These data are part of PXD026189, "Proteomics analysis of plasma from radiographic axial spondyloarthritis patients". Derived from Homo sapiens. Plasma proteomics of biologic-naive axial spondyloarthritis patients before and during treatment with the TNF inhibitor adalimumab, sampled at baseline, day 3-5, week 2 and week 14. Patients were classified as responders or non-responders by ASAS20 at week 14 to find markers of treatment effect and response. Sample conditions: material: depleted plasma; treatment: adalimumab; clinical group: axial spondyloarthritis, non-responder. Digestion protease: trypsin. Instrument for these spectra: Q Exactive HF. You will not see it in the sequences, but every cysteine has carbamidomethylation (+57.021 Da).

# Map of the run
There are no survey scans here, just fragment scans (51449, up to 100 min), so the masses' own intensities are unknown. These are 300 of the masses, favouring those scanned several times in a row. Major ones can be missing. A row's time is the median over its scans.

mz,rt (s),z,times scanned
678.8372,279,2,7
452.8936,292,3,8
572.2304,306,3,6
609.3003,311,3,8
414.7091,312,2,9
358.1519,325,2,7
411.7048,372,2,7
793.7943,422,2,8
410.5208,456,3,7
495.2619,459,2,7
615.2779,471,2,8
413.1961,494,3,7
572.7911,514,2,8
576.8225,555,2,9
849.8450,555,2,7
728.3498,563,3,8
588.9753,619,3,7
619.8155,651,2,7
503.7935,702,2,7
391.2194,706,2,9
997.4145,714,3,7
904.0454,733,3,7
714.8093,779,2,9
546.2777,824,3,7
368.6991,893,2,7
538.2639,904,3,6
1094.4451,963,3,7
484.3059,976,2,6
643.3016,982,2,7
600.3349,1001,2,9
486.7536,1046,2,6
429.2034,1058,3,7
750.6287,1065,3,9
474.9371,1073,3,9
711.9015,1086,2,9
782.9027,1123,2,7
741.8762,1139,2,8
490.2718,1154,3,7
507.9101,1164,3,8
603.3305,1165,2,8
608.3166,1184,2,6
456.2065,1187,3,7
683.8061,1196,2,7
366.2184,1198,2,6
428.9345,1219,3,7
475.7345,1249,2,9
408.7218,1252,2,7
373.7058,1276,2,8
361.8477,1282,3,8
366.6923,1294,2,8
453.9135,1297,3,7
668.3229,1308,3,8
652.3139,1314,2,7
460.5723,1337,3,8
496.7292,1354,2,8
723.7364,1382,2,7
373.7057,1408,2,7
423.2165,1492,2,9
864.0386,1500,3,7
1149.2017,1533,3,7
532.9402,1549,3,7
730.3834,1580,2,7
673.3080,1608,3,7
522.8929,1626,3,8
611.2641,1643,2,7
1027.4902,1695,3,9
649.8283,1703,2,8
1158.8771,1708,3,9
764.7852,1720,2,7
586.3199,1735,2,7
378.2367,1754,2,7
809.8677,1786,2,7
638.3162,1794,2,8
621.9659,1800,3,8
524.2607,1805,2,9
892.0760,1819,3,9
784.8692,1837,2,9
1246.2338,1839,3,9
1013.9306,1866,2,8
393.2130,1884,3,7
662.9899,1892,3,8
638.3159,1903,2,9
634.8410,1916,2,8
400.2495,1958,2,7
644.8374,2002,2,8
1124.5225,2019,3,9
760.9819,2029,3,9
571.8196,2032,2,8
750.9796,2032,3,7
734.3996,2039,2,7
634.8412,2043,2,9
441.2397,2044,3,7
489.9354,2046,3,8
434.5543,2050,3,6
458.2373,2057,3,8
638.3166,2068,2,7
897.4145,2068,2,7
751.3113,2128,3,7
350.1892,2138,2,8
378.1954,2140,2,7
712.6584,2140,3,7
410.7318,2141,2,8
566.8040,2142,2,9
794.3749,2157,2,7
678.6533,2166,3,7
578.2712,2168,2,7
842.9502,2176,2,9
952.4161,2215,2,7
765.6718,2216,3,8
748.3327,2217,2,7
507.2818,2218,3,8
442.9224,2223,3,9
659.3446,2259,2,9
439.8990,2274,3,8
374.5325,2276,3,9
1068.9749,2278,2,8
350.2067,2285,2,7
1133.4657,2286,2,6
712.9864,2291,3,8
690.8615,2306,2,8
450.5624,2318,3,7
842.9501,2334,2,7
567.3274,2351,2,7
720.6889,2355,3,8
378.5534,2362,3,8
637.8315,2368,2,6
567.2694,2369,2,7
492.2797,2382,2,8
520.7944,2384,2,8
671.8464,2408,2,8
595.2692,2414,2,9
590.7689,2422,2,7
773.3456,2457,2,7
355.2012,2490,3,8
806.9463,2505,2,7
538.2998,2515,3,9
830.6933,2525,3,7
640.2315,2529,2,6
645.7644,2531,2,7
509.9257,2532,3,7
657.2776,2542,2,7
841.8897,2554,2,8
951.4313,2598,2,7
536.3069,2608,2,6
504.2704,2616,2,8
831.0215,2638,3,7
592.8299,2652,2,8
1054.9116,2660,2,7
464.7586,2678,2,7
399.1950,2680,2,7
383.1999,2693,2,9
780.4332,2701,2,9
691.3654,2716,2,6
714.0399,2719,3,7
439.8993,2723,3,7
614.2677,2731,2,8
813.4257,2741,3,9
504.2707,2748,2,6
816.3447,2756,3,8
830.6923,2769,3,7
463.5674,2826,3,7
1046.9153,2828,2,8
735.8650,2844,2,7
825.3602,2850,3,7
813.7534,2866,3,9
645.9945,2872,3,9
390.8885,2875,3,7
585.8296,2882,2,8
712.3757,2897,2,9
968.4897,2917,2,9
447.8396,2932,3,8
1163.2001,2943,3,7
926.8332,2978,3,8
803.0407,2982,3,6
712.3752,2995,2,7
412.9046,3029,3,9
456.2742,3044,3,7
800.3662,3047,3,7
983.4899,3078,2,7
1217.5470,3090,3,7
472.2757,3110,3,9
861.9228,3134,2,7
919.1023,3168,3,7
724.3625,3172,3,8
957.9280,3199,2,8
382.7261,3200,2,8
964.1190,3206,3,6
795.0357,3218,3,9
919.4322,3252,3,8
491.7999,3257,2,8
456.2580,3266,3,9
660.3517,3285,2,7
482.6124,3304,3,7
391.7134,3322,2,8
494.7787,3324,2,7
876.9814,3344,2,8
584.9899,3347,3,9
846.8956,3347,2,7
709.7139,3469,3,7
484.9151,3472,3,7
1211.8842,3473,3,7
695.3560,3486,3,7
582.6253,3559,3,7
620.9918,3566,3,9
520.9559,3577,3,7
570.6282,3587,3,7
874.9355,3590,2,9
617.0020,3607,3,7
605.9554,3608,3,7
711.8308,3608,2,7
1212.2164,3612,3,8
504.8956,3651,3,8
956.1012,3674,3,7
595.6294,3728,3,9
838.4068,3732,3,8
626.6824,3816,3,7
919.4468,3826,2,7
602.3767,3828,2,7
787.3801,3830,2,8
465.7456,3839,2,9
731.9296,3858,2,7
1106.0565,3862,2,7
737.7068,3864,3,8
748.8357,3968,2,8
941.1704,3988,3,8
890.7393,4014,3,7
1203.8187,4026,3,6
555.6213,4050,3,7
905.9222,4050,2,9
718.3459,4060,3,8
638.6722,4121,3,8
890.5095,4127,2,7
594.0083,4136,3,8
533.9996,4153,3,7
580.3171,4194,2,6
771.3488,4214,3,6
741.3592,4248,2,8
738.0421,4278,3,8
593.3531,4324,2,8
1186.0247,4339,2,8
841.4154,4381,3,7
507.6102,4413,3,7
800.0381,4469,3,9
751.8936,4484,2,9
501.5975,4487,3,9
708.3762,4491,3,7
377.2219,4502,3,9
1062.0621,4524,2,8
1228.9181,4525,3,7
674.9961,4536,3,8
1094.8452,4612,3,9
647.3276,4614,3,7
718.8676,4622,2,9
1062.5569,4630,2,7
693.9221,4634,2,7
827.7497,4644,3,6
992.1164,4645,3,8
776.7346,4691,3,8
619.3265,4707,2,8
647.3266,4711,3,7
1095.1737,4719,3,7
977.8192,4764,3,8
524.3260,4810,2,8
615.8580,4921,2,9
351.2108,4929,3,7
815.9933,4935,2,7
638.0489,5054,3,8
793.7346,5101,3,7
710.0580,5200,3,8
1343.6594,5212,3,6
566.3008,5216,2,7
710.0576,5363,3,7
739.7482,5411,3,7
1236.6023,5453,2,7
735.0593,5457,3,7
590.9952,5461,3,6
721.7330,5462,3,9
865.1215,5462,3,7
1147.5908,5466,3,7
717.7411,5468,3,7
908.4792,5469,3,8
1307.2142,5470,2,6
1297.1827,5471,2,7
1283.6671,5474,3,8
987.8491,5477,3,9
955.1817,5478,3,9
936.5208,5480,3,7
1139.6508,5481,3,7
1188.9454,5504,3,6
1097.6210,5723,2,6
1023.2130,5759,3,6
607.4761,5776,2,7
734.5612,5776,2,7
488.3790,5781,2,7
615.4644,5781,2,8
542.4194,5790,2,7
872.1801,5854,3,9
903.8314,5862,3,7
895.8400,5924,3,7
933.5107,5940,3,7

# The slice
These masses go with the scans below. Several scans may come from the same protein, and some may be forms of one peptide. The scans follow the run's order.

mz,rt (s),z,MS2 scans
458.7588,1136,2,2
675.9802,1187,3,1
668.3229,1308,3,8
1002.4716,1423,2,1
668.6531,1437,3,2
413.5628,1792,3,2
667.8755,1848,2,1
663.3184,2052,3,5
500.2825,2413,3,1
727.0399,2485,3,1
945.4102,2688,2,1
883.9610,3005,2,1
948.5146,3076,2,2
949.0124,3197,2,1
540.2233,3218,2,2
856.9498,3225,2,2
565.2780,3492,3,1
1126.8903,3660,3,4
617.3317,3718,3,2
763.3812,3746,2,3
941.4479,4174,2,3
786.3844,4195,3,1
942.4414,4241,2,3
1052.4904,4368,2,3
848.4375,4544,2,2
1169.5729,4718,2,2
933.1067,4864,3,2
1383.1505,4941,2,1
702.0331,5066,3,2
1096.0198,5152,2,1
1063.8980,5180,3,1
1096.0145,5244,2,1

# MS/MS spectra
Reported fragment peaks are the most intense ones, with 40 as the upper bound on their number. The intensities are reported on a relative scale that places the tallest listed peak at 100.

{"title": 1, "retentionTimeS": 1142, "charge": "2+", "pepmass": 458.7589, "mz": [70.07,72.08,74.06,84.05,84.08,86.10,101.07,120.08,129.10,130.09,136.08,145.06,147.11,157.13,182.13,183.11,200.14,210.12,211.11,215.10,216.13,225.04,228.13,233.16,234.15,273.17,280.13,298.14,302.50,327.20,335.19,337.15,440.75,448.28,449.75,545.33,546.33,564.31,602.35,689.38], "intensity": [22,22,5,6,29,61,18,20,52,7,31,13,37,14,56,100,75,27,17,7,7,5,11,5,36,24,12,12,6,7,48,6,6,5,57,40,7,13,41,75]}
Matches:
  QVSGPLTSK (confidence 99%)
Peak annotations: immonium P at 70.07 | immonium V at 72.08 | immonium T at 74.06 | immonium Q-NH3 at 84.05 | immonium K-NH3 at 84.08 | immonium L/I at 86.10 | a1 at 101.07 | y1-H2O at 129.10 | y1-NH3 at 130.09 | int. SG at 145.06 | y1 at 147.11 | a2 at 200.14 | b2-H2O at 210.12 | b2-NH3 at 211.11 | y2-H2O at 216.13 | b2 at 228.13 | y2 at 234.15 | y5²⁺ at 273.17 | b3-NH3 at 298.14 | y3 at 335.19 | y4 at 448.28 | parent-H2O²⁺ at 449.75 | y5 at 545.33 | b6-H2O at 564.31 | y6 at 602.35 | y7 at 689.38

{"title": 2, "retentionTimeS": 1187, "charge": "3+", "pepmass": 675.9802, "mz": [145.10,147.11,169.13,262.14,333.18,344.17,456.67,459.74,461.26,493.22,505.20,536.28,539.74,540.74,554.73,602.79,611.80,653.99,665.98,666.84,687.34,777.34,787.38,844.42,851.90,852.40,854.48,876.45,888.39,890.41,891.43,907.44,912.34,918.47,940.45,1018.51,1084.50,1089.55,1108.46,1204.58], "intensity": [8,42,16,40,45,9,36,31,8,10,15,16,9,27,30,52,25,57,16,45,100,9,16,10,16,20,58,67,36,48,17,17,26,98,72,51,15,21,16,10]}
Matches:
  SGQSEDRQPVPGQQM[Oxidation]TLK, carrying an aluminium ion in place of three protons (+23.958 Da) at an undetermined site (confidence 35%)
  SGQSEDRQPVP[Oxidation]GQQMTLK with an aluminium ion in place of three protons (+23.958 Da); the site is not settled (confidence 5%)
  anything else (confidence 60%)
Peak annotations for the leading candidate: y1 at 147.11 | b8²⁺ at 456.67 | y8²⁺ at 459.74 | b9²⁺ at 505.20 | b10²⁺ at 554.73 | y8-CH4SO at 854.48 | b8 at 912.34 | y8 at 918.47 | b10 at 1108.46

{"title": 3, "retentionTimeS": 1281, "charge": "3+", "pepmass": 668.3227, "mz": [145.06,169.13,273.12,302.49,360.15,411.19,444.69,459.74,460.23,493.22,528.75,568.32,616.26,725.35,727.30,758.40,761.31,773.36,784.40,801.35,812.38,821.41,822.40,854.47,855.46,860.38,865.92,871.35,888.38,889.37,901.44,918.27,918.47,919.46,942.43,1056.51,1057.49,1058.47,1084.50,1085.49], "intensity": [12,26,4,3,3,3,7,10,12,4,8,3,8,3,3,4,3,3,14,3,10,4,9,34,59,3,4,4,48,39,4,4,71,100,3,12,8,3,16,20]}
Matches:
  SGQSEDRQPVPGQ[Deamidated]QM[Oxidation]TLK (confidence 40%)
  SGQSEDRQPVPGQQ[Deamidated]M[Oxidation]TLK (confidence 35%)
  anything else (confidence 25%)
Peak annotations for the leading candidate: b2 at 145.06 | b3 at 273.12 | b4 at 360.15 | b8²⁺ at 444.69 | y8²⁺ at 460.23 | b9²⁺ at 493.22 | y7-CH4SO at 758.40 | y7 at 822.40 | y8-CH4SO at 855.46 | y15²⁺ at 865.92 | b8-NH3 at 871.35 | b8 at 888.38 | y8-H2O at 901.44 | y8 at 919.46 | a10 at 1056.51 | b10 at 1084.50 | b10 isotope at 1085.49

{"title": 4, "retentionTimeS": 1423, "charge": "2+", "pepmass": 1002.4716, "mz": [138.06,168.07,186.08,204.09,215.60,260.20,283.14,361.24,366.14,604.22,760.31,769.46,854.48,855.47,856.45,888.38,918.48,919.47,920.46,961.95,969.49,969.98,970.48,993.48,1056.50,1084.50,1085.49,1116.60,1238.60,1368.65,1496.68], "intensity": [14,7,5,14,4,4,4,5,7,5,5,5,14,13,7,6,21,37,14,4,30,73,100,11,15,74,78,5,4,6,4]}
Matches:
  SGQSEDRQPVPGQ[Deamidated]Q[Deamidated]M[Oxidation]TLK (confidence 25%)
  SGQSEDRQ[Deamidated]PVPGQQ[Deamidated]M[Oxidation]TLK (confidence 15%)
  SGQSEDRQPVPGQQ[Deamidated]M[Oxidation]TLK isolated at M+1 (confidence 10%)
  SGQSEDRQ[Deamidated]PVPGQ[Deamidated]QM[Oxidation]TLK (confidence 10%)
  anything else (confidence 40%)
Peak annotations for the leading candidate: y2 at 260.20 | y3 at 361.24 | b6 at 604.22 | b7 at 760.31 | y8-CH4SO at 856.45 | b8 at 888.38 | y8 at 920.46 | parent-CH4SO²⁺ at 970.48 | parent-H2O²⁺ at 993.48 | b10 at 1084.50 | b12 at 1238.60 | b14 at 1496.68

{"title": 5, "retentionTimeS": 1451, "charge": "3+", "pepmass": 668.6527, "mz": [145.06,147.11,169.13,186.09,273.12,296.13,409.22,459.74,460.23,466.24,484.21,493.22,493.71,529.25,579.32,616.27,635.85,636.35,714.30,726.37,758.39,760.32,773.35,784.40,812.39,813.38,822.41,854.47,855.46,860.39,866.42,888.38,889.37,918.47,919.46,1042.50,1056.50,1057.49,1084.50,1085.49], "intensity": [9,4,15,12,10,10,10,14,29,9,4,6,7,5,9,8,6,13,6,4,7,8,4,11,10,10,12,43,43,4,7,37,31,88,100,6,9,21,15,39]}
Matches:
  SGQSEDRQ[Deamidated]PVPGQ[Deamidated]QM[Oxidation]TLK (confidence 55%)
  SGQSEDRQPVPGQ[Deamidated]QM[Oxidation]TLK isolated at M+1 (confidence 15%)
  SGQSEDRQ[Deamidated]PVPGQQM[Oxidation]TLK isolated at M+1 (confidence 15%)
  SGQSEDRQ[Deamidated]PVPGQQ[Deamidated]M[Oxidation]TLK (confidence 10%)
Peak annotations for the leading candidate: b2 at 145.06 | y1 at 147.11 | b3 at 273.12 | y8²⁺ at 460.23 | b9²⁺ at 493.71 | y5 at 636.35 | b7 at 760.32 | y7 at 822.41 | y8-CH4SO at 855.46 | y15²⁺ at 866.42 | b8 at 889.37 | y8 at 919.46 | a10 at 1057.49 | b10 at 1085.49

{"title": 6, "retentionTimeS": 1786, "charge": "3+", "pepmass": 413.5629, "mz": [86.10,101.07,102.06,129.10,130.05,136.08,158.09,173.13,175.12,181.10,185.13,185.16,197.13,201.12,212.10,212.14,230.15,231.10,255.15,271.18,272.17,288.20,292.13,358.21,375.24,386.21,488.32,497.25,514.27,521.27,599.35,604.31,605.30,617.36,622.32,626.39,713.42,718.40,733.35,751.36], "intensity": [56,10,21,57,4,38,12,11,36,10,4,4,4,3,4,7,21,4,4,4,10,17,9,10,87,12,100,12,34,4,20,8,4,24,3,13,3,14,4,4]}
Matches:
  TKYQTELSLR (confidence 98%)
Peak annotations: immonium L/I at 86.10 | immonium Q at 101.07 | immonium E at 102.06 | immonium Y at 136.08 | y1-NH3 at 158.09 | int. LS-CO at 173.13 | y1 at 175.12 | int. LS at 201.12 | b2-H2O at 212.14 | b2 at 230.15 | int. TE at 231.10 | y2-NH3 at 271.18 | y2 at 288.20 | int. YQ at 292.13 | y3-NH3 at 358.21 | y3 at 375.24 | y4 at 488.32 | b4 at 521.27 | y5-H2O at 599.35 | b5-H2O at 604.31 | y5 at 617.36 | b5 at 622.32 | y6 at 718.40 | b6-H2O at 733.35 | b6 at 751.36

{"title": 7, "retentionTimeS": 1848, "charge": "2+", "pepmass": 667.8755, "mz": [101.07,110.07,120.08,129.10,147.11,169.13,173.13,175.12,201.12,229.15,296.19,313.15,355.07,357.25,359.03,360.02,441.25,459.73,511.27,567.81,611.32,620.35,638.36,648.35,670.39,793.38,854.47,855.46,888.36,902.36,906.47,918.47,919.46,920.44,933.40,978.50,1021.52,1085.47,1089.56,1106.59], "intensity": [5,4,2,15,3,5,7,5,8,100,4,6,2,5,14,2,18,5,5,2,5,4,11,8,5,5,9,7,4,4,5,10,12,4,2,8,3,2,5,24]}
Matches:
  LSINTHPSQKPL (confidence 75%)
  anything else (confidence 25%)
Peak annotations: immonium Q at 101.07 | immonium H at 110.07 | a2 at 173.13 | b2 at 201.12 | y2 at 229.15 | b3-H2O at 296.19 | int. PSQ at 313.15 | y3 at 357.25 | int. PSQK at 441.25 | y9²⁺ at 511.27 | y10²⁺ at 567.81 | y11²⁺ at 611.32 | b6-H2O at 648.35 | b9 at 978.50 | y9 at 1021.52 | b10-NH3 at 1089.56 | b10 at 1106.59

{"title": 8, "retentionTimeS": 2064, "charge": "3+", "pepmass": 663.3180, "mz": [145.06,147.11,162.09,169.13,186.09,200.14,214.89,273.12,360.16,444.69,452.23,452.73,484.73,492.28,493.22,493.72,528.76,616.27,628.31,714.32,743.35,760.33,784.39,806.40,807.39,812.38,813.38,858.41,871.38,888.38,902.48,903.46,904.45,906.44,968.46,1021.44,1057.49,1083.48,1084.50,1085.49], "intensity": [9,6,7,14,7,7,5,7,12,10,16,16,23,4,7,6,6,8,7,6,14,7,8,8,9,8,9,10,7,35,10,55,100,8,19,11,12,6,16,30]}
Matches:
  SGQSEDRQPVPGQ[Deamidated]Q[Deamidated]MTLK (confidence 85%)
  anything else (confidence 15%)
Peak annotations: b2 at 145.06 | y1 at 147.11 | int. GQ at 186.09 | b3 at 273.12 | b4 at 360.16 | b8²⁺ at 444.69 | y8²⁺ at 452.73 | y4 at 492.28 | b9²⁺ at 493.22 | b7 at 760.33 | y14-NH3²⁺ at 806.40 | y7 at 807.39 | y15²⁺ at 858.41 | b8 at 888.38 | y8 at 904.45 | b10 at 1084.50

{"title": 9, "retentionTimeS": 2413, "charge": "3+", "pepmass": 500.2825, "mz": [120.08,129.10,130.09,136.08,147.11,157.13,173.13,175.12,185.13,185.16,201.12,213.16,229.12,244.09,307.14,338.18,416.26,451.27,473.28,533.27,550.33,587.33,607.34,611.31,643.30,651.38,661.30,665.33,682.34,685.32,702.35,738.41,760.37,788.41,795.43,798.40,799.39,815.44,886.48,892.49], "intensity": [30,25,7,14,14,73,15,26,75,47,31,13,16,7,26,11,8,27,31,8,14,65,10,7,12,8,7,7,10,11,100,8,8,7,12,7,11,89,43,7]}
Matches:
  KTIYTPGSTVLYR (confidence 90%)
Peak annotations: immonium Y at 136.08 | y1 at 175.12 | y2 at 338.18 | y3 at 451.27 | y4 at 550.33 | b5 at 607.34 | y5 at 651.38 | y6 at 738.41 | y7 at 795.43 | y8 at 892.49

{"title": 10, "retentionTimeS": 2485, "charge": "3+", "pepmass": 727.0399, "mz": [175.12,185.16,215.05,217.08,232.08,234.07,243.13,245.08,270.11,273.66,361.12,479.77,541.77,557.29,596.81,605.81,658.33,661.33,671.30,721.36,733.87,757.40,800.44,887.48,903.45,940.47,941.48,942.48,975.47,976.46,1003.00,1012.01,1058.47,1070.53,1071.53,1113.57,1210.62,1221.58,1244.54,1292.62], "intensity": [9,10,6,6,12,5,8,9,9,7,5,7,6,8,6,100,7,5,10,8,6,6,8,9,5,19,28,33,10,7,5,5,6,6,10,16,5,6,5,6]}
Matches:
  VLNETRSQ[Deamidated]YEALVETNRR (confidence 75%)
  anything else (confidence 25%)
Peak annotations: y1 at 175.12 | a2 at 185.16 | y4²⁺ at 273.66 | y8²⁺ at 479.77 | b5 at 557.29 | y5-NH3 at 658.33 | parent-NH3³⁺ at 721.36 | y12²⁺ at 733.87 | y6-NH3 at 757.40 | y16-NH3²⁺ at 975.47 | b17²⁺ at 1003.00 | b10 at 1221.58 | b11 at 1292.62

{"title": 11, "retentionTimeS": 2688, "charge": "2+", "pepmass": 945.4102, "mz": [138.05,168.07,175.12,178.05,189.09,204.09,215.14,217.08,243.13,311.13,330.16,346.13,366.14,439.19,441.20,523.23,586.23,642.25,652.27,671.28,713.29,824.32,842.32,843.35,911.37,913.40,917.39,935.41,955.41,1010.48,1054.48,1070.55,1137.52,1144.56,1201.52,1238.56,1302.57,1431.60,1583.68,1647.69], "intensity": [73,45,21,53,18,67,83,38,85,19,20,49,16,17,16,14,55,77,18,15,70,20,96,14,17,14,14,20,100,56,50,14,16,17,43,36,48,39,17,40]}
Matches:
  LESEETM[Oxidation]VLEAHDAQGD (confidence 99%)
Peak annotations: int. ES-CO at 189.09 | a2 at 215.14 | int. ES at 217.08 | b2 at 243.13 | b3 at 330.16 | int. ESE at 346.13 | b4-H2O at 441.20 | y6 at 642.25 | b6-H2O at 671.28 | y7 at 713.29 | y8-H2O at 824.32 | y8 at 842.32 | b8-H2O at 917.39 | b8 at 935.41 | y9 at 955.41 | y10 at 1054.48 | y11-CH4SO at 1137.52 | y11 at 1201.52 | y12-CH4SO at 1238.56 | y12 at 1302.57 | y13 at 1431.60 | y15-CH4SO at 1583.68 | y15 at 1647.69

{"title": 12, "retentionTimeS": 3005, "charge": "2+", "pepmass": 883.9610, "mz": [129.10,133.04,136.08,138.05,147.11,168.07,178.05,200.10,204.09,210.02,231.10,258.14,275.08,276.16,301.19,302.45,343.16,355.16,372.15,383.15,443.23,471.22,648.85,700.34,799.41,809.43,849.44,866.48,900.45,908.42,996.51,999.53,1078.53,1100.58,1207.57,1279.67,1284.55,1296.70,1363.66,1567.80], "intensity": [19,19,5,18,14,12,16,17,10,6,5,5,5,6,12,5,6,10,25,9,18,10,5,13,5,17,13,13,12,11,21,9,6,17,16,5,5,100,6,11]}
Matches:
  AQGDVPVTVTVHDFPGK (confidence 99%)
Peak annotations: y1-H2O at 129.10 | y1 at 147.11 | b2 at 200.10 | y3 at 301.19 | b4 at 372.15 | a5 at 443.23 | b5 at 471.22 | y12²⁺ at 648.85 | y6 at 700.34 | y7 at 799.41 | b9-H2O at 849.44 | y8 at 900.45 | y9 at 999.53 | y10 at 1100.58 | y12-NH3 at 1279.67 | y12 at 1296.70 | y15 at 1567.80

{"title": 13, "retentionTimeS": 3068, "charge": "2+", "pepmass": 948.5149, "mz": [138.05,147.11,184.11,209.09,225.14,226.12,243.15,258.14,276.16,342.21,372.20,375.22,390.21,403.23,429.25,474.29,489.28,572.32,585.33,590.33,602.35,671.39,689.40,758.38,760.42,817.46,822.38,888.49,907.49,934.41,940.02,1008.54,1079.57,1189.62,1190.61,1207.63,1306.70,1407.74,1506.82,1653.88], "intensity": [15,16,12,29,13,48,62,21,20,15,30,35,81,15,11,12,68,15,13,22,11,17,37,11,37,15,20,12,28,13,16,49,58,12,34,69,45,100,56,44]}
Matches:
  NKFVTVQATFGTQVVEK (confidence 99%)
Peak annotations: y1 at 147.11 | b2-H2O at 225.14 | b2-NH3 at 226.12 | b2 at 243.15 | y2-H2O at 258.14 | y2 at 276.16 | b3-H2O at 372.20 | y3 at 375.22 | b3 at 390.21 | y4 at 474.29 | b4 at 489.28 | b5-H2O at 572.32 | b5 at 590.33 | y5 at 602.35 | b6-H2O at 671.39 | b6 at 689.40 | y7 at 760.42 | b7 at 817.46 | b8 at 888.49 | y8 at 907.49 | y9 at 1008.54 | y10 at 1079.57 | y11-H2O at 1189.62 | y11-NH3 at 1190.61 | y11 at 1207.63 | y12 at 1306.70 | y13 at 1407.74 | y14 at 1506.82 | y15 at 1653.88

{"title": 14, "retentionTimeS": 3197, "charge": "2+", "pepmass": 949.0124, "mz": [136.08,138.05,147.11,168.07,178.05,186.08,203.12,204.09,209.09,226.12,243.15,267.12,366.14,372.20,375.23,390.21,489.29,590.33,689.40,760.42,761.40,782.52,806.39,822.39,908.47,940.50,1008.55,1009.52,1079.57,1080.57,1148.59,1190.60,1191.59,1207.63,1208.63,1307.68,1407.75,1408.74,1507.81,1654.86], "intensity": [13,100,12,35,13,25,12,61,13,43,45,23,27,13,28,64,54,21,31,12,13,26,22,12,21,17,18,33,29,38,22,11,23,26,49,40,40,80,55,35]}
Against scan 13, the neutral mass is about 0.99 Da heavier. Shared peaks include that scan's b2, b3, b4, b5, b6, y1 and y3. Moved by the same mass: scan 13's y7 to 761.40, y8 to 908.47, y9 to 1009.52, y10 to 1080.57, y11 to 1208.63.
Matches:
  NKFVTVQATFGTQ[Deamidated]VVEK (confidence 95%)
Peak annotations: y1 at 147.11 | b2-NH3 at 226.12 | b2 at 243.15 | b3-H2O at 372.20 | y3 at 375.23 | b3 at 390.21 | b4 at 489.29 | b5 at 590.33 | b6 at 689.40 | y7 at 761.40 | y8 at 908.47 | parent-NH3²⁺ at 940.50 | y9 at 1009.52 | y10 at 1080.57 | y11-H2O at 1190.60 | y11-NH3 at 1191.59 | y11 at 1208.63 | y12 at 1307.68 | y13 at 1408.74 | y14 at 1507.81 | y15 at 1654.86

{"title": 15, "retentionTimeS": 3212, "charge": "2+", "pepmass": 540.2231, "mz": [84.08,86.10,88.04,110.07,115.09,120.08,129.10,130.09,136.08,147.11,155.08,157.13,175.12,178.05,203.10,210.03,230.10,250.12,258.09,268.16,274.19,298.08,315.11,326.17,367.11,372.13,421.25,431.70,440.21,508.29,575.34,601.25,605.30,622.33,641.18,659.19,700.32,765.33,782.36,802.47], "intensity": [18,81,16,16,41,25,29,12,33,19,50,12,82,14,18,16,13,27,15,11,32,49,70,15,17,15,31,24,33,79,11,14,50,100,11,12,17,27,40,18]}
Matches: none found

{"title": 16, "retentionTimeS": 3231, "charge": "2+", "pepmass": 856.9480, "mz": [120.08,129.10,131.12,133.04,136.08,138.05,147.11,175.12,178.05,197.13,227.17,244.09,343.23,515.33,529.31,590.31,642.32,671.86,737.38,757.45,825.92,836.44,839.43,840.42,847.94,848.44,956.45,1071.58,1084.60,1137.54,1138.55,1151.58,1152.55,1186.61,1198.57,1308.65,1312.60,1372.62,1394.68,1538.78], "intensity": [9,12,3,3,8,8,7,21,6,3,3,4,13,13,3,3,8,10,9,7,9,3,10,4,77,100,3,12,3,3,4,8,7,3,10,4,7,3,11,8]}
Matches:
  QLERDNAELENLIR (confidence 99%)
Peak annotations: y1 at 175.12 | int. LI at 227.17 | int. EN at 244.09 | y4 at 515.33 | b5 at 642.32 | y11²⁺ at 671.86 | y6 at 757.45 | parent-H2O²⁺ at 847.94 | parent-NH3²⁺ at 848.44 | b8 at 956.45 | y9 at 1071.58 | y10 at 1186.61 | b10 at 1198.57 | b11 at 1312.60 | b13 at 1538.78

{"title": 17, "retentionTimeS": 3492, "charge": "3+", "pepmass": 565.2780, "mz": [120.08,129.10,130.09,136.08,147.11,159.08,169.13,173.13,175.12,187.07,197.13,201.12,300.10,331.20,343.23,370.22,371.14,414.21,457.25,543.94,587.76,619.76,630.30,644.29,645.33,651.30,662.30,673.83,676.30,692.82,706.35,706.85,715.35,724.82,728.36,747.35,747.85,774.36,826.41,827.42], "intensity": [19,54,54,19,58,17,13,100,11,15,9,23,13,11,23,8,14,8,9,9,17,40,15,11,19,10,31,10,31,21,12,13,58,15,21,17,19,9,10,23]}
Matches:
  TVM[Oxidation]VNIENPEGIPVK plus a potassium ion in place of a proton (+37.956 Da), site not determined (confidence 40%)
  anything else (confidence 60%)
Peak annotations: y1-H2O at 129.10 | y1-NH3 at 130.09 | y1 at 147.11 | a2 at 173.13 | b2 at 201.12 | y3 at 343.23 | y7²⁺ at 370.22 | parent-CH4SO³⁺ at 543.94 | y12²⁺ at 673.83 | y13-CH4SO²⁺ at 715.35 | y13²⁺ at 747.35 | y13²⁺ isotope at 747.85

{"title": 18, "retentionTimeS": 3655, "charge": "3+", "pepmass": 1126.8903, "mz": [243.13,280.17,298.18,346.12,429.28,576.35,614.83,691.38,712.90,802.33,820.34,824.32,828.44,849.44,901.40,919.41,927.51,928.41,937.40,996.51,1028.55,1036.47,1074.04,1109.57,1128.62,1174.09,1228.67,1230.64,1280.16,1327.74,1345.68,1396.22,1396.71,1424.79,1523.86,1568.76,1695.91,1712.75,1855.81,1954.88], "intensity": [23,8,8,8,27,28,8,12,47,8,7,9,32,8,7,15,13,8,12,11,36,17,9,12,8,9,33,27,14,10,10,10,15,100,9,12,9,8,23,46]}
Matches:
  LESEETMVLEAHDAQGDVPVTVTVHDFPGKK (confidence 99%)
Peak annotations: b2 at 243.13 | y5-NH3²⁺ at 280.17 | int. PVT at 298.18 | int. ESE at 346.12 | y4 at 429.28 | y5 at 576.35 | y11²⁺ at 614.83 | y6 at 691.38 | y13²⁺ at 712.90 | b7-H2O at 802.33 | b7 at 820.34 | y7 at 828.44 | b8-H2O at 901.40 | b8 at 919.41 | y8 at 927.51 | b17²⁺ at 928.41 | y19-H2O²⁺ at 996.51 | y9 at 1028.55 | y20²⁺ at 1074.04 | y21²⁺ at 1109.57 | y22²⁺ at 1174.09 | y11 at 1228.67 | y23²⁺ at 1230.64 | y24²⁺ at 1280.16 | y12 at 1327.74 | y25²⁺ at 1345.68 | y26²⁺ at 1396.22 | y13 at 1424.79 | y14 at 1523.86 | y29²⁺ at 1568.76 | y16 at 1695.91 | b17 at 1855.81 | b18 at 1954.88

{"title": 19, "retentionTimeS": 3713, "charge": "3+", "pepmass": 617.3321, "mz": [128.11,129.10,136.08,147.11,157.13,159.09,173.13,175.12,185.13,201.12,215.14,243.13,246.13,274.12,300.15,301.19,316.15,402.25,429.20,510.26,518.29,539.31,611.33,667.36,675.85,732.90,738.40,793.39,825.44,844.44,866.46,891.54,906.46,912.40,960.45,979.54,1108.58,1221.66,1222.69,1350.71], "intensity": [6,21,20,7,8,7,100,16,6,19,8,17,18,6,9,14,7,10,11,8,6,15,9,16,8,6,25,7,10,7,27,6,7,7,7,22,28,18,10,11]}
Matches:
  TVN[Deamidated]ALEIELQAQHNLR (confidence 95%)
Peak annotations: int. AL-CO at 157.13 | a2 at 173.13 | y1 at 175.12 | int. AL at 185.13 | b2 at 201.12 | int. LE-CO at 215.14 | int. LE at 243.13 | int. N[Deamidated]AL at 300.15 | b3 at 316.15 | y3 at 402.25 | int. N[Deamidated]ALE at 429.20 | y4 at 539.31 | y10²⁺ at 611.33 | y5 at 667.36 | y11²⁺ at 675.85 | y6 at 738.40 | y14²⁺ at 825.44 | y7 at 866.46 | y8 at 979.54 | y9 at 1108.58 | y10 at 1221.66 | y11 at 1350.71

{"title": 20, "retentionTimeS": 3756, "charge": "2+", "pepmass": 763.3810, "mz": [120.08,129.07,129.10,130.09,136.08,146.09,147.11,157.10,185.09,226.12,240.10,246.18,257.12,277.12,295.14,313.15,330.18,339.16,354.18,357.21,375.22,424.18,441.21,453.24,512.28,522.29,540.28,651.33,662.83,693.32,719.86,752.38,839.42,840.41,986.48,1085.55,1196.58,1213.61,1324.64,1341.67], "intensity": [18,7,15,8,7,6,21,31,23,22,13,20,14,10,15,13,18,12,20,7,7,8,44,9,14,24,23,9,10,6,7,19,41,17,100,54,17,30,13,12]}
Matches:
  SPQQVFSTEFEVK (confidence 99%)
Peak annotations: immonium F at 120.08 | y1-H2O at 129.10 | y1-NH3 at 130.09 | y1 at 147.11 | a2 at 157.10 | b2 at 185.09 | int. PQ at 226.12 | y2 at 246.18 | int. QQ at 257.12 | int. EF at 277.12 | b3-H2O at 295.14 | b3 at 313.15 | int. PQQ at 354.18 | y3-H2O at 357.21 | y3 at 375.22 | b4-NH3 at 424.18 | b4 at 441.21 | int. PQQV at 453.24 | a5 at 512.28 | y4 at 522.29 | b5 at 540.28 | y5 at 651.33 | y11-NH3²⁺ at 662.83 | y12²⁺ at 719.86 | y6 at 752.38 | y7 at 839.42 | y8 at 986.48 | y9 at 1085.55 | y10-NH3 at 1196.58 | y10 at 1213.61 | y11-NH3 at 1324.64 | y11 at 1341.67

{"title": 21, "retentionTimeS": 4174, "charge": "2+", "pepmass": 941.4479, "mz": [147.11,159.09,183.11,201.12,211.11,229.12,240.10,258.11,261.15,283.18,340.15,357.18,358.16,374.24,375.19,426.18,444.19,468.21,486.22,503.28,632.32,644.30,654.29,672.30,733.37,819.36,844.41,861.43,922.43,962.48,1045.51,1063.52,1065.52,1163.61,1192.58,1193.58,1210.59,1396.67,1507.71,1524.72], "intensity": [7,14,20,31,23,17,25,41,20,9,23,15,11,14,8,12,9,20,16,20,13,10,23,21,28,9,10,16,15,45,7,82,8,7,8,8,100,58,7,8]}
Matches:
  EVEQWFTTQTEELNK (confidence 99%)
Peak annotations: y1 at 147.11 | immonium W at 159.09 | a2 at 201.12 | b2-H2O at 211.11 | b2 at 229.12 | int. EQ-H2O at 240.10 | int. EQ at 258.11 | y2 at 261.15 | b3-H2O at 340.15 | int. VEQ at 357.18 | b3 at 358.16 | y3 at 374.24 | int. EQW-H2O at 426.18 | int. EQW at 444.19 | b4-H2O at 468.21 | b4 at 486.22 | y4 at 503.28 | y5 at 632.32 | a5 at 644.30 | b5-H2O at 654.29 | b5 at 672.30 | y6 at 733.37 | b6 at 819.36 | y7-NH3 at 844.41 | y7 at 861.43 | y8 at 962.48 | y9-H2O at 1045.51 | y9 at 1063.52 | y10-H2O at 1192.58 | y10-NH3 at 1193.58 | y10 at 1210.59 | y11 at 1396.67 | y12-NH3 at 1507.71 | y12 at 1524.72

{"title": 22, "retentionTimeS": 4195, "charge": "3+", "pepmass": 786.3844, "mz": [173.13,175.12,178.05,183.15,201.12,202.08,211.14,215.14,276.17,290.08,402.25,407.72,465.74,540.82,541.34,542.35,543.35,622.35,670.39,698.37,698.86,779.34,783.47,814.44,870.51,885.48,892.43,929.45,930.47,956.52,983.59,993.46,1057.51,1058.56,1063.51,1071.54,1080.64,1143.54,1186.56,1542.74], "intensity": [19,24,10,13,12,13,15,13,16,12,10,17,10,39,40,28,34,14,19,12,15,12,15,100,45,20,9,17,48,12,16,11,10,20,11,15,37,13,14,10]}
Matches:
  CQ[Deamidated]LGDRLNVEVDAAPTVDLNR isolated at M+1 (confidence 80%)
  anything else (confidence 20%)
Peak annotations: y1 at 175.12 | b2 at 290.08 | y3 at 402.25 | y7²⁺ at 407.72 | y7 at 814.44 | y8 at 885.48 | y9 at 956.52 | b9 at 1057.51 | y10 at 1071.54 | b10 at 1186.56 | b14 at 1542.74

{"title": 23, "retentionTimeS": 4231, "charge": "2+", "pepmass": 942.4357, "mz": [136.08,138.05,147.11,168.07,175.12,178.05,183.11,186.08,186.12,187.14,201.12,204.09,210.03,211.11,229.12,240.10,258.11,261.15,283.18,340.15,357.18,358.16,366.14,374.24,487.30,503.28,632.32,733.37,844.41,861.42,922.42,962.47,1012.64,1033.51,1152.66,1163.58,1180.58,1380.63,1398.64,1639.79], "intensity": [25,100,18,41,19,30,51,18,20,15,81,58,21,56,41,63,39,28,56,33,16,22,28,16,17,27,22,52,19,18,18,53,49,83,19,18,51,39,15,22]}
Matches:
  EVEQ[Deamidated]WFTTQTEELNK isolated at M+1 (confidence 90%)
Peak annotations: y1 at 147.11 | a2 at 201.12 | b2-H2O at 211.11 | b2 at 229.12 | y2 at 261.15 | b3-H2O at 340.15 | int. ELN at 357.18 | b3 at 358.16 | y3 at 374.24 | y4 at 503.28 | y5 at 632.32 | y6 at 733.37 | y7-NH3 at 844.41 | y7 at 861.42 | y8 at 962.47

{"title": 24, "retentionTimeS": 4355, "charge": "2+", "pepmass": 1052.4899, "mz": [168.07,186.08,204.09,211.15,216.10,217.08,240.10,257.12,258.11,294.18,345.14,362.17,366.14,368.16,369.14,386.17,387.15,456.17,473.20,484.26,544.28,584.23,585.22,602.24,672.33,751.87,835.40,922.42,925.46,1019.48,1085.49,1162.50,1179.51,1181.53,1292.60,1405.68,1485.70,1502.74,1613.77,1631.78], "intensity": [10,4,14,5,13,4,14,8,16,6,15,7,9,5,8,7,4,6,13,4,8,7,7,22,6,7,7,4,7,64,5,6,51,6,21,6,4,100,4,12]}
Matches:
  SQQ[Deamidated]QEPLLCPSYQSYFK (confidence 85%)
  SQ[Deamidated]QQEPLLCPSYQSYFK (confidence 15%)
Peak annotations for the leading candidate: int. PL at 211.15 | b2 at 216.10 | int. QQ[Deamidated] at 258.11 | y2 at 294.18 | b3 at 345.14 | int. Q[Deamidated]QE-H2O at 369.14 | int. QQ[Deamidated]Q at 386.17 | int. Q[Deamidated]QE at 387.15 | b4-NH3 at 456.17 | b4 at 473.20 | int. PLLC at 484.26 | y4 at 544.28 | b5-H2O at 584.23 | b5-NH3 at 585.22 | b5 at 602.24 | y5 at 672.33 | y12²⁺ at 751.87 | y6 at 835.40 | y7 at 922.42 | b8 at 925.46 | y8 at 1019.48 | b9 at 1085.49 | y9-NH3 at 1162.50 | y9 at 1179.51 | y10 at 1292.60 | y11 at 1405.68 | y12-NH3 at 1485.70 | y12 at 1502.74 | y13-H2O at 1613.77 | y13 at 1631.78

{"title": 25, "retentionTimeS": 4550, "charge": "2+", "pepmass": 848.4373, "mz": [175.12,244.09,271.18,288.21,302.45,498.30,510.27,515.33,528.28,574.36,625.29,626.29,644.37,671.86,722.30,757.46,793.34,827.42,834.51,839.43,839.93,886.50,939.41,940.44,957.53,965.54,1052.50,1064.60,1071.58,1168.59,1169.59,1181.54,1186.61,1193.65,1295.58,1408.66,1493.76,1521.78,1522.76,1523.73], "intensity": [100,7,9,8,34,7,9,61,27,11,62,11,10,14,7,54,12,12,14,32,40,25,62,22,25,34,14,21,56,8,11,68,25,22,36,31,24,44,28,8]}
Against scan 16, the neutral mass is about 17.02 Da lighter. Recurring here: that scan's y1, y4, y6, y9, y10 and y11²⁺. Moved by the same mass: that scan's b5 to 625.29, b8 to 939.41, b10 to 1181.54, b11 to 1295.58, b13 to 1521.78.
Matches:
  [Gln->pyro-Glu]-QLERDNAELENLIR (confidence 99%)
Peak annotations: y1 at 175.12 | int. EN at 244.09 | y2-NH3 at 271.18 | y2 at 288.21 | y4-NH3 at 498.30 | b4 at 510.27 | y4 at 515.33 | b5 at 625.29 | y5 at 644.37 | y11²⁺ at 671.86 | b6-NH3 at 722.30 | y6 at 757.46 | b7-NH3 at 793.34 | parent-H2O²⁺ at 839.43 | parent-NH3²⁺ at 839.93 | y7 at 886.50 | b8 at 939.41 | y8 at 957.53 | b9 at 1052.50 | y9 at 1071.58 | y10-H2O at 1168.59 | y10-NH3 at 1169.59 | b10 at 1181.54 | y10 at 1186.61 | b11 at 1295.58 | b12 at 1408.66 | a13 at 1493.76 | b13 at 1521.78

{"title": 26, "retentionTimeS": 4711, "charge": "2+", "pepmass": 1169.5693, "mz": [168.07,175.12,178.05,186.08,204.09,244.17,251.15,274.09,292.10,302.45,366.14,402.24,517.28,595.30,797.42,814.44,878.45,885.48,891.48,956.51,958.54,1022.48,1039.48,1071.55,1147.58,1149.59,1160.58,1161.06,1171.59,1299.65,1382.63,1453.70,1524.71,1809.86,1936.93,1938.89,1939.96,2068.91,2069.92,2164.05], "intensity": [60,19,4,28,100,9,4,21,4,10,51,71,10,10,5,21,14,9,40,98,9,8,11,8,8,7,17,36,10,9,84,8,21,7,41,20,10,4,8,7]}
Matches:
  CQ[Ammonia-loss]LGDRLNVEVDAAPTVDLNR (confidence 35%)
  anything else (confidence 65%)
Peak annotations: y1 at 175.12 | y3 at 402.24 | y4 at 517.28 | y7-NH3 at 797.42 | y7 at 814.44 | y8 at 885.48 | y16²⁺ at 891.48 | y9 at 956.51 | b9-NH3 at 1022.48 | b9 at 1039.48 | y10 at 1071.55 | parent-H2O²⁺ at 1160.58 | parent-NH3²⁺ at 1161.06 | y12 at 1299.65 | b12 at 1382.63 | b13 at 1453.70 | b14 at 1524.71 | b18 at 1936.93 | b20 at 2164.05

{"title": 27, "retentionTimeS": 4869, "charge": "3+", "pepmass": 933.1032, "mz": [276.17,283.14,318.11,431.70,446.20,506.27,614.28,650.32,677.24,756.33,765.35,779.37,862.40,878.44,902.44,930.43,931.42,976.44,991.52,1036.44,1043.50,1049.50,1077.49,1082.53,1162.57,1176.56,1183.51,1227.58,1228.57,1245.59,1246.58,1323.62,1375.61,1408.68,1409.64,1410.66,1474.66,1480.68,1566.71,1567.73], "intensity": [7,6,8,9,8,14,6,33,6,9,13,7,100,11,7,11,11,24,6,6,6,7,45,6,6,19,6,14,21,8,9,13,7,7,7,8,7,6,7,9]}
Matches:
  YFKPGM[Dioxidation]PFDLM[Oxidation]VFVTNPDGSPAYR (confidence 35%)
  anything else (confidence 65%)
Peak annotations: int. FK at 276.17 | a2 at 283.14 | int. PGM[Dioxidation] at 318.11 | y8²⁺ at 431.70 | int. KPGM[Dioxidation] at 446.20 | y4 at 506.27 | y6 at 650.32 | b6 at 756.33 | y7 at 765.35 | y8 at 862.40 | b15-H2O²⁺ at 902.44 | y9 at 976.44 | y10 at 1077.49 | y11 at 1176.56 | b10 at 1228.57 | y12 at 1323.62 | b11 at 1375.61 | b12-CH4SO at 1410.66 | b12 at 1474.66

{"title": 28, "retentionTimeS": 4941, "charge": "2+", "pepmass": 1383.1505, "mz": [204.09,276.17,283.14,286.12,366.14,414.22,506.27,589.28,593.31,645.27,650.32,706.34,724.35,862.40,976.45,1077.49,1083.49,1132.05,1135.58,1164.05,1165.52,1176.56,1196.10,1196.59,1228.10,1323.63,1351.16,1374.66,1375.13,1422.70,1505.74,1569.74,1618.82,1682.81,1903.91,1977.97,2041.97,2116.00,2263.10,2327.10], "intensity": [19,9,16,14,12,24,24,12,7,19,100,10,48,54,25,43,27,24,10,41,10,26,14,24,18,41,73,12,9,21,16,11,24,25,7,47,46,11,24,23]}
Matches:
  YFKPGMPFDLM[Oxidation]VFVTNPDGSPAYR (confidence 90%)
Peak annotations: int. FK at 276.17 | a2 at 283.14 | int. PGM at 286.12 | int. KPGM at 414.22 | y4 at 506.27 | b5 at 593.31 | int. PGMPFD at 645.27 | y6 at 650.32 | b6-H2O at 706.34 | b6 at 724.35 | y8 at 862.40 | y9 at 976.45 | y10 at 1077.49 | b9 at 1083.49 | y21-CH4SO²⁺ at 1132.05 | y21²⁺ at 1164.05 | y11 at 1176.56 | b10 at 1196.59 | y22²⁺ at 1228.10 | y12 at 1323.63 | parent-CH4SO²⁺ at 1351.16 | y13 at 1422.70 | y14-CH4SO at 1505.74 | y14 at 1569.74 | y15-CH4SO at 1618.82 | y15 at 1682.81 | b16 at 1903.91 | y18-CH4SO at 1977.97 | y18 at 2041.97 | b18 at 2116.00 | y21 at 2327.10

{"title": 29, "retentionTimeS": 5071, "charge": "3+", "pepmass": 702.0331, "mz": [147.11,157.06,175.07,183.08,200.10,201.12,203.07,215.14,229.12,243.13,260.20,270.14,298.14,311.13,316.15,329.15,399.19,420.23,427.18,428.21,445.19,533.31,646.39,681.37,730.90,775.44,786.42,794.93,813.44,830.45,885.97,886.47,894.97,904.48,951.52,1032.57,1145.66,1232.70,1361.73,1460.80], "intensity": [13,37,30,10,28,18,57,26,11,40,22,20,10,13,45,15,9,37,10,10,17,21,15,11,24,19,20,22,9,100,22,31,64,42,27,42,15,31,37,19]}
Matches:
  SDLEAQVESLKEELLCLK (confidence 50%)
  SDLEAQVESLKEELICLK (confidence 50%)
Peak annotations for the leading candidate: y1 at 147.11 | a2 at 175.07 | int. AQ at 200.10 | int. SL at 201.12 | b2 at 203.07 | int. LE-CO at 215.14 | int. DL at 229.12 | int. LE at 243.13 | y2 at 260.20 | b3-H2O at 298.14 | int. EAQ-H2O at 311.13 | b3 at 316.15 | int. EAQ at 329.15 | y3 at 420.23 | b4-H2O at 427.18 | int. EAQV at 428.21 | b4 at 445.19 | y4 at 533.31 | y5 at 646.39 | y11²⁺ at 681.37 | y12²⁺ at 730.90 | y6 at 775.44 | y13-NH3²⁺ at 786.42 | y13²⁺ at 794.93 | y14²⁺ at 830.45 | y15-H2O²⁺ at 885.97 | y7-H2O at 886.47 | y15²⁺ at 894.97 | y7 at 904.48 | y16²⁺ at 951.52 | y8 at 1032.57 | y9 at 1145.66 | y10 at 1232.70 | y11 at 1361.73 | y12 at 1460.80

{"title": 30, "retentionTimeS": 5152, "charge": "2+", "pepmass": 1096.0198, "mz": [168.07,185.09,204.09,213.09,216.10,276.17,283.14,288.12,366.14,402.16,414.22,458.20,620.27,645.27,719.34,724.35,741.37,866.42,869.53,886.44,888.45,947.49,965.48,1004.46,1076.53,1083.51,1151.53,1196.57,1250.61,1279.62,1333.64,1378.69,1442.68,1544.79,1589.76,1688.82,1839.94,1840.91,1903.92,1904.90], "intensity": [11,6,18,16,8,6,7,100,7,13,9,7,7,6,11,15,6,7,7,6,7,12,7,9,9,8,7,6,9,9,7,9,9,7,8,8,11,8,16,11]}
Against scan 28, the neutral mass is about 574.26 Da lighter. The peaks in common include scan 28's b6, b9, b10 and b16.
Matches:
  YFKPGMPFDLM[Oxidation]VFVTNPDG (confidence 90%)
Peak annotations: int. PD-CO at 185.09 | int. PD at 213.09 | int. TN at 216.10 | int. FK at 276.17 | a2 at 283.14 | y3 at 288.12 | y4 at 402.16 | int. KPGM at 414.22 | int. PFDLM[Oxidation] at 620.27 | int. PGMPFD at 645.27 | int. PFDLM[Oxidation]V at 719.34 | b6 at 724.35 | b15-H2O²⁺ at 886.44 | b9 at 1083.51 | b10 at 1196.57 | b11-CH4SO at 1279.62 | b12-CH4SO at 1378.69 | b12 at 1442.68 | b13 at 1589.76 | b14 at 1688.82 | b16 at 1903.92

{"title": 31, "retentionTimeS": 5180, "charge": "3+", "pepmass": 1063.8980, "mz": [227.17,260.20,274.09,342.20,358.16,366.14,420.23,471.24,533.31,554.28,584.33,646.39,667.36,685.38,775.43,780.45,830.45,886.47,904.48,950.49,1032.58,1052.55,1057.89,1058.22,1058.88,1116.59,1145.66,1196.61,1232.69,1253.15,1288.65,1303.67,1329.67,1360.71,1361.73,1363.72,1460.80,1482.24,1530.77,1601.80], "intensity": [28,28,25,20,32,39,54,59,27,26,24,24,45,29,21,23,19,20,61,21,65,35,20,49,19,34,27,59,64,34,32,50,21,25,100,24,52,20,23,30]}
Matches:
  ILDELTLCKSDLEAQVESLKEELLCLK (confidence 50%)
  ILDELTLCKSDLEAQVESLKEELICLK (confidence 50%)
Peak annotations for the leading candidate: b2 at 227.17 | y2 at 260.20 | b3 at 342.20 | int. LDE at 358.16 | y3 at 420.23 | b4 at 471.24 | y4 at 533.31 | b5 at 584.33 | y5 at 646.39 | b6-H2O at 667.36 | b6 at 685.38 | y6 at 775.43 | b7-H2O at 780.45 | y14²⁺ at 830.45 | y7-H2O at 886.47 | y7 at 904.48 | y8 at 1032.58 | y18²⁺ at 1052.55 | parent-H2O³⁺ at 1057.89 | parent-NH3³⁺ at 1058.22 | y19²⁺ at 1116.59 | y9 at 1145.66 | y20²⁺ at 1196.61 | y10 at 1232.69 | y21²⁺ at 1253.15 | b11 at 1288.65 | y22²⁺ at 1303.67 | y11 at 1361.73 | y12 at 1460.80 | y25²⁺ at 1482.24 | b13 at 1530.77 | b14 at 1601.80

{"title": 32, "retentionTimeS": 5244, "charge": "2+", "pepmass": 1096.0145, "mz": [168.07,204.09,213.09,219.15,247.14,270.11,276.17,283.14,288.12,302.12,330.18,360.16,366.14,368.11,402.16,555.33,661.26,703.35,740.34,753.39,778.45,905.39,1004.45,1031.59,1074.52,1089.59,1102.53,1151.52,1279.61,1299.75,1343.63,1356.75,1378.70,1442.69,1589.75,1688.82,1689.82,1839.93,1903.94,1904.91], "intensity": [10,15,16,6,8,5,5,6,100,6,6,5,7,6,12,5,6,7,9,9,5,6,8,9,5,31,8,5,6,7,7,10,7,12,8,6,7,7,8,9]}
The same precursor as scan 30, but 2 min later. A modification may sit on another residue here, which would move the fragments between the two sites. Shared peaks include scan 30's b12, b13, b14, y3 and y4.
Matches:
  YFKPGM[Oxidation]PFDLMVFVTNPDG (confidence 60%)
  YFKP[Oxidation]GMPFDLMVFVTNPDG (confidence 25%)
Peak annotations for the leading candidate: int. PD at 213.09 | int. VF-CO at 219.15 | int. VF at 247.14 | y3-H2O at 270.11 | int. FK at 276.17 | a2 at 283.14 | y3 at 288.12 | int. PGM[Oxidation] at 302.12 | int. PFD at 360.16 | y4 at 402.16 | int. PFDLMV at 703.35 | b6 at 740.34 | y10-H2O at 1074.52 | b11 at 1343.63 | b12-CH4SO at 1378.70 | b12 at 1442.69 | b13 at 1589.75 | b14 at 1688.82 | b14 isotope at 1689.82

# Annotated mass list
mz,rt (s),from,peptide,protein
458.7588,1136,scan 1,QVSGPLTSK,SHBG
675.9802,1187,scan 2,SGQSEDRQPVPGQQM[Oxidation]TLK + an aluminium ion in place of three protons (+23.958 Da) (site open) (only a guess),"C3, if the peptide is right"
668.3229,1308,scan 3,SGQSEDRQPVPGQ[Deamidated]QM[Oxidation]TLK (only a guess),"C3, if the peptide is right"
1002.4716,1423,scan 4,SGQSEDRQPVPGQ[Deamidated]Q[Deamidated]M[Oxidation]TLK (only a guess),"C3, if the peptide is right"
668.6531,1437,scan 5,SGQSEDRQ[Deamidated]PVPGQ[Deamidated]QM[Oxidation]TLK (modification uncertain),C3
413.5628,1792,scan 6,TKYQTELSLR,"KRT31 (or a close relative), a contaminant"
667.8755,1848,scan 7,LSINTHPSQKPL (uncertain),"C3, if the peptide is right"
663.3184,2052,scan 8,SGQSEDRQPVPGQ[Deamidated]Q[Deamidated]MTLK,C3
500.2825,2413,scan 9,KTIYTPGSTVLYR,C3
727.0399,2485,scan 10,VLNETRSQ[Deamidated]YEALVETNRR (uncertain),"KRT31 (or a close relative), a contaminant, if the peptide is right"
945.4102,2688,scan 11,LESEETM[Oxidation]VLEAHDAQGD,C3
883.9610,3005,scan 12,AQGDVPVTVTVHDFPGK,C3
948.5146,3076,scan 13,NKFVTVQATFGTQVVEK,C3
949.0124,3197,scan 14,NKFVTVQATFGTQ[Deamidated]VVEK,C3
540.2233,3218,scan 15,unknown,-
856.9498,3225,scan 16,QLERDNAELENLIR,"KRT31 (or a close relative), a contaminant"
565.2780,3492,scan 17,"TVM[Oxidation]VNIENPEGIPVK plus a potassium ion in place of a proton (+37.956 Da), site not determined (only a guess)","C3, if the peptide is right"
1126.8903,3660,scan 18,LESEETMVLEAHDAQGDVPVTVTVHDFPGKK,C3
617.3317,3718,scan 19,TVN[Deamidated]ALEIELQAQHNLR,"KRT31 (or a close relative), a contaminant"
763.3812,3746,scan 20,SPQQVFSTEFEVK,C3
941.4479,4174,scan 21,EVEQWFTTQTEELNK,"KRT31 (or a close relative), a contaminant"
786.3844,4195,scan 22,CQ[Deamidated]LGDRLNVEVDAAPTVDLNR isolated at M+1 (uncertain),"KRT31 (or a close relative), a contaminant, if the peptide is right"
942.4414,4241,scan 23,EVEQ[Deamidated]WFTTQTEELNK isolated at M+1,"KRT31 (or a close relative), a contaminant"
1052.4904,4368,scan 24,SQQ[Deamidated]QEPLLCPSYQSYFK (site uncertain),"KRT31 (or a close relative), a contaminant"
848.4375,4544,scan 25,[Gln->pyro-Glu]-QLERDNAELENLIR,"KRT31 (or a close relative), a contaminant"
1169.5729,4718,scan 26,CQ[Ammonia-loss]LGDRLNVEVDAAPTVDLNR (only a guess),"KRT31 (or a close relative), a contaminant, if the peptide is right"
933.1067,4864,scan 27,YFKPGM[Dioxidation]PFDLM[Oxidation]VFVTNPDGSPAYR (only a guess),"C3, if the peptide is right"
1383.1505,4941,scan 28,YFKPGMPFDLM[Oxidation]VFVTNPDGSPAYR,C3
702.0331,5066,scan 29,SDLEAQVESLKEELLCLK (I or L uncertain),"KRT31 (or a close relative), a contaminant"
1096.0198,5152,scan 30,YFKPGMPFDLM[Oxidation]VFVTNPDG,C3
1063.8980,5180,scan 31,ILDELTLCKSDLEAQVESLKEELLCLK (I or L uncertain),"KRT31 (or a close relative), a contaminant"
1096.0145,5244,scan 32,YFKPGM[Oxidation]PFDLMVFVTNPDG (site uncertain),C3

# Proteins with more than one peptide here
- Scans 5, 8, 9, 11, 12, 13, 14, 18, 20, 28, 30 and 32: 9 peptides of Complement C3 (C3, P01024). These scans cover residues 36-66, 103-119, 136-148, 213-225, 363-386 and 567-584 of its 1663 residues. Scans 2, 3, 4, 7, 17 and 27 may belong here too.
- Scans 6, 16, 19, 21, 23, 24, 25, 29 and 31: 7 peptides of Keratin, type I cuticular Ha1 (KRT31, Q15323), a common contaminant. These scans cover residues 76-89, 92-108, 143-152, 165-191, 242-256 and 278-293 of its 416 residues. 4 of the peptides could also come from a close relative. Scans 10, 22 and 26 may belong here too.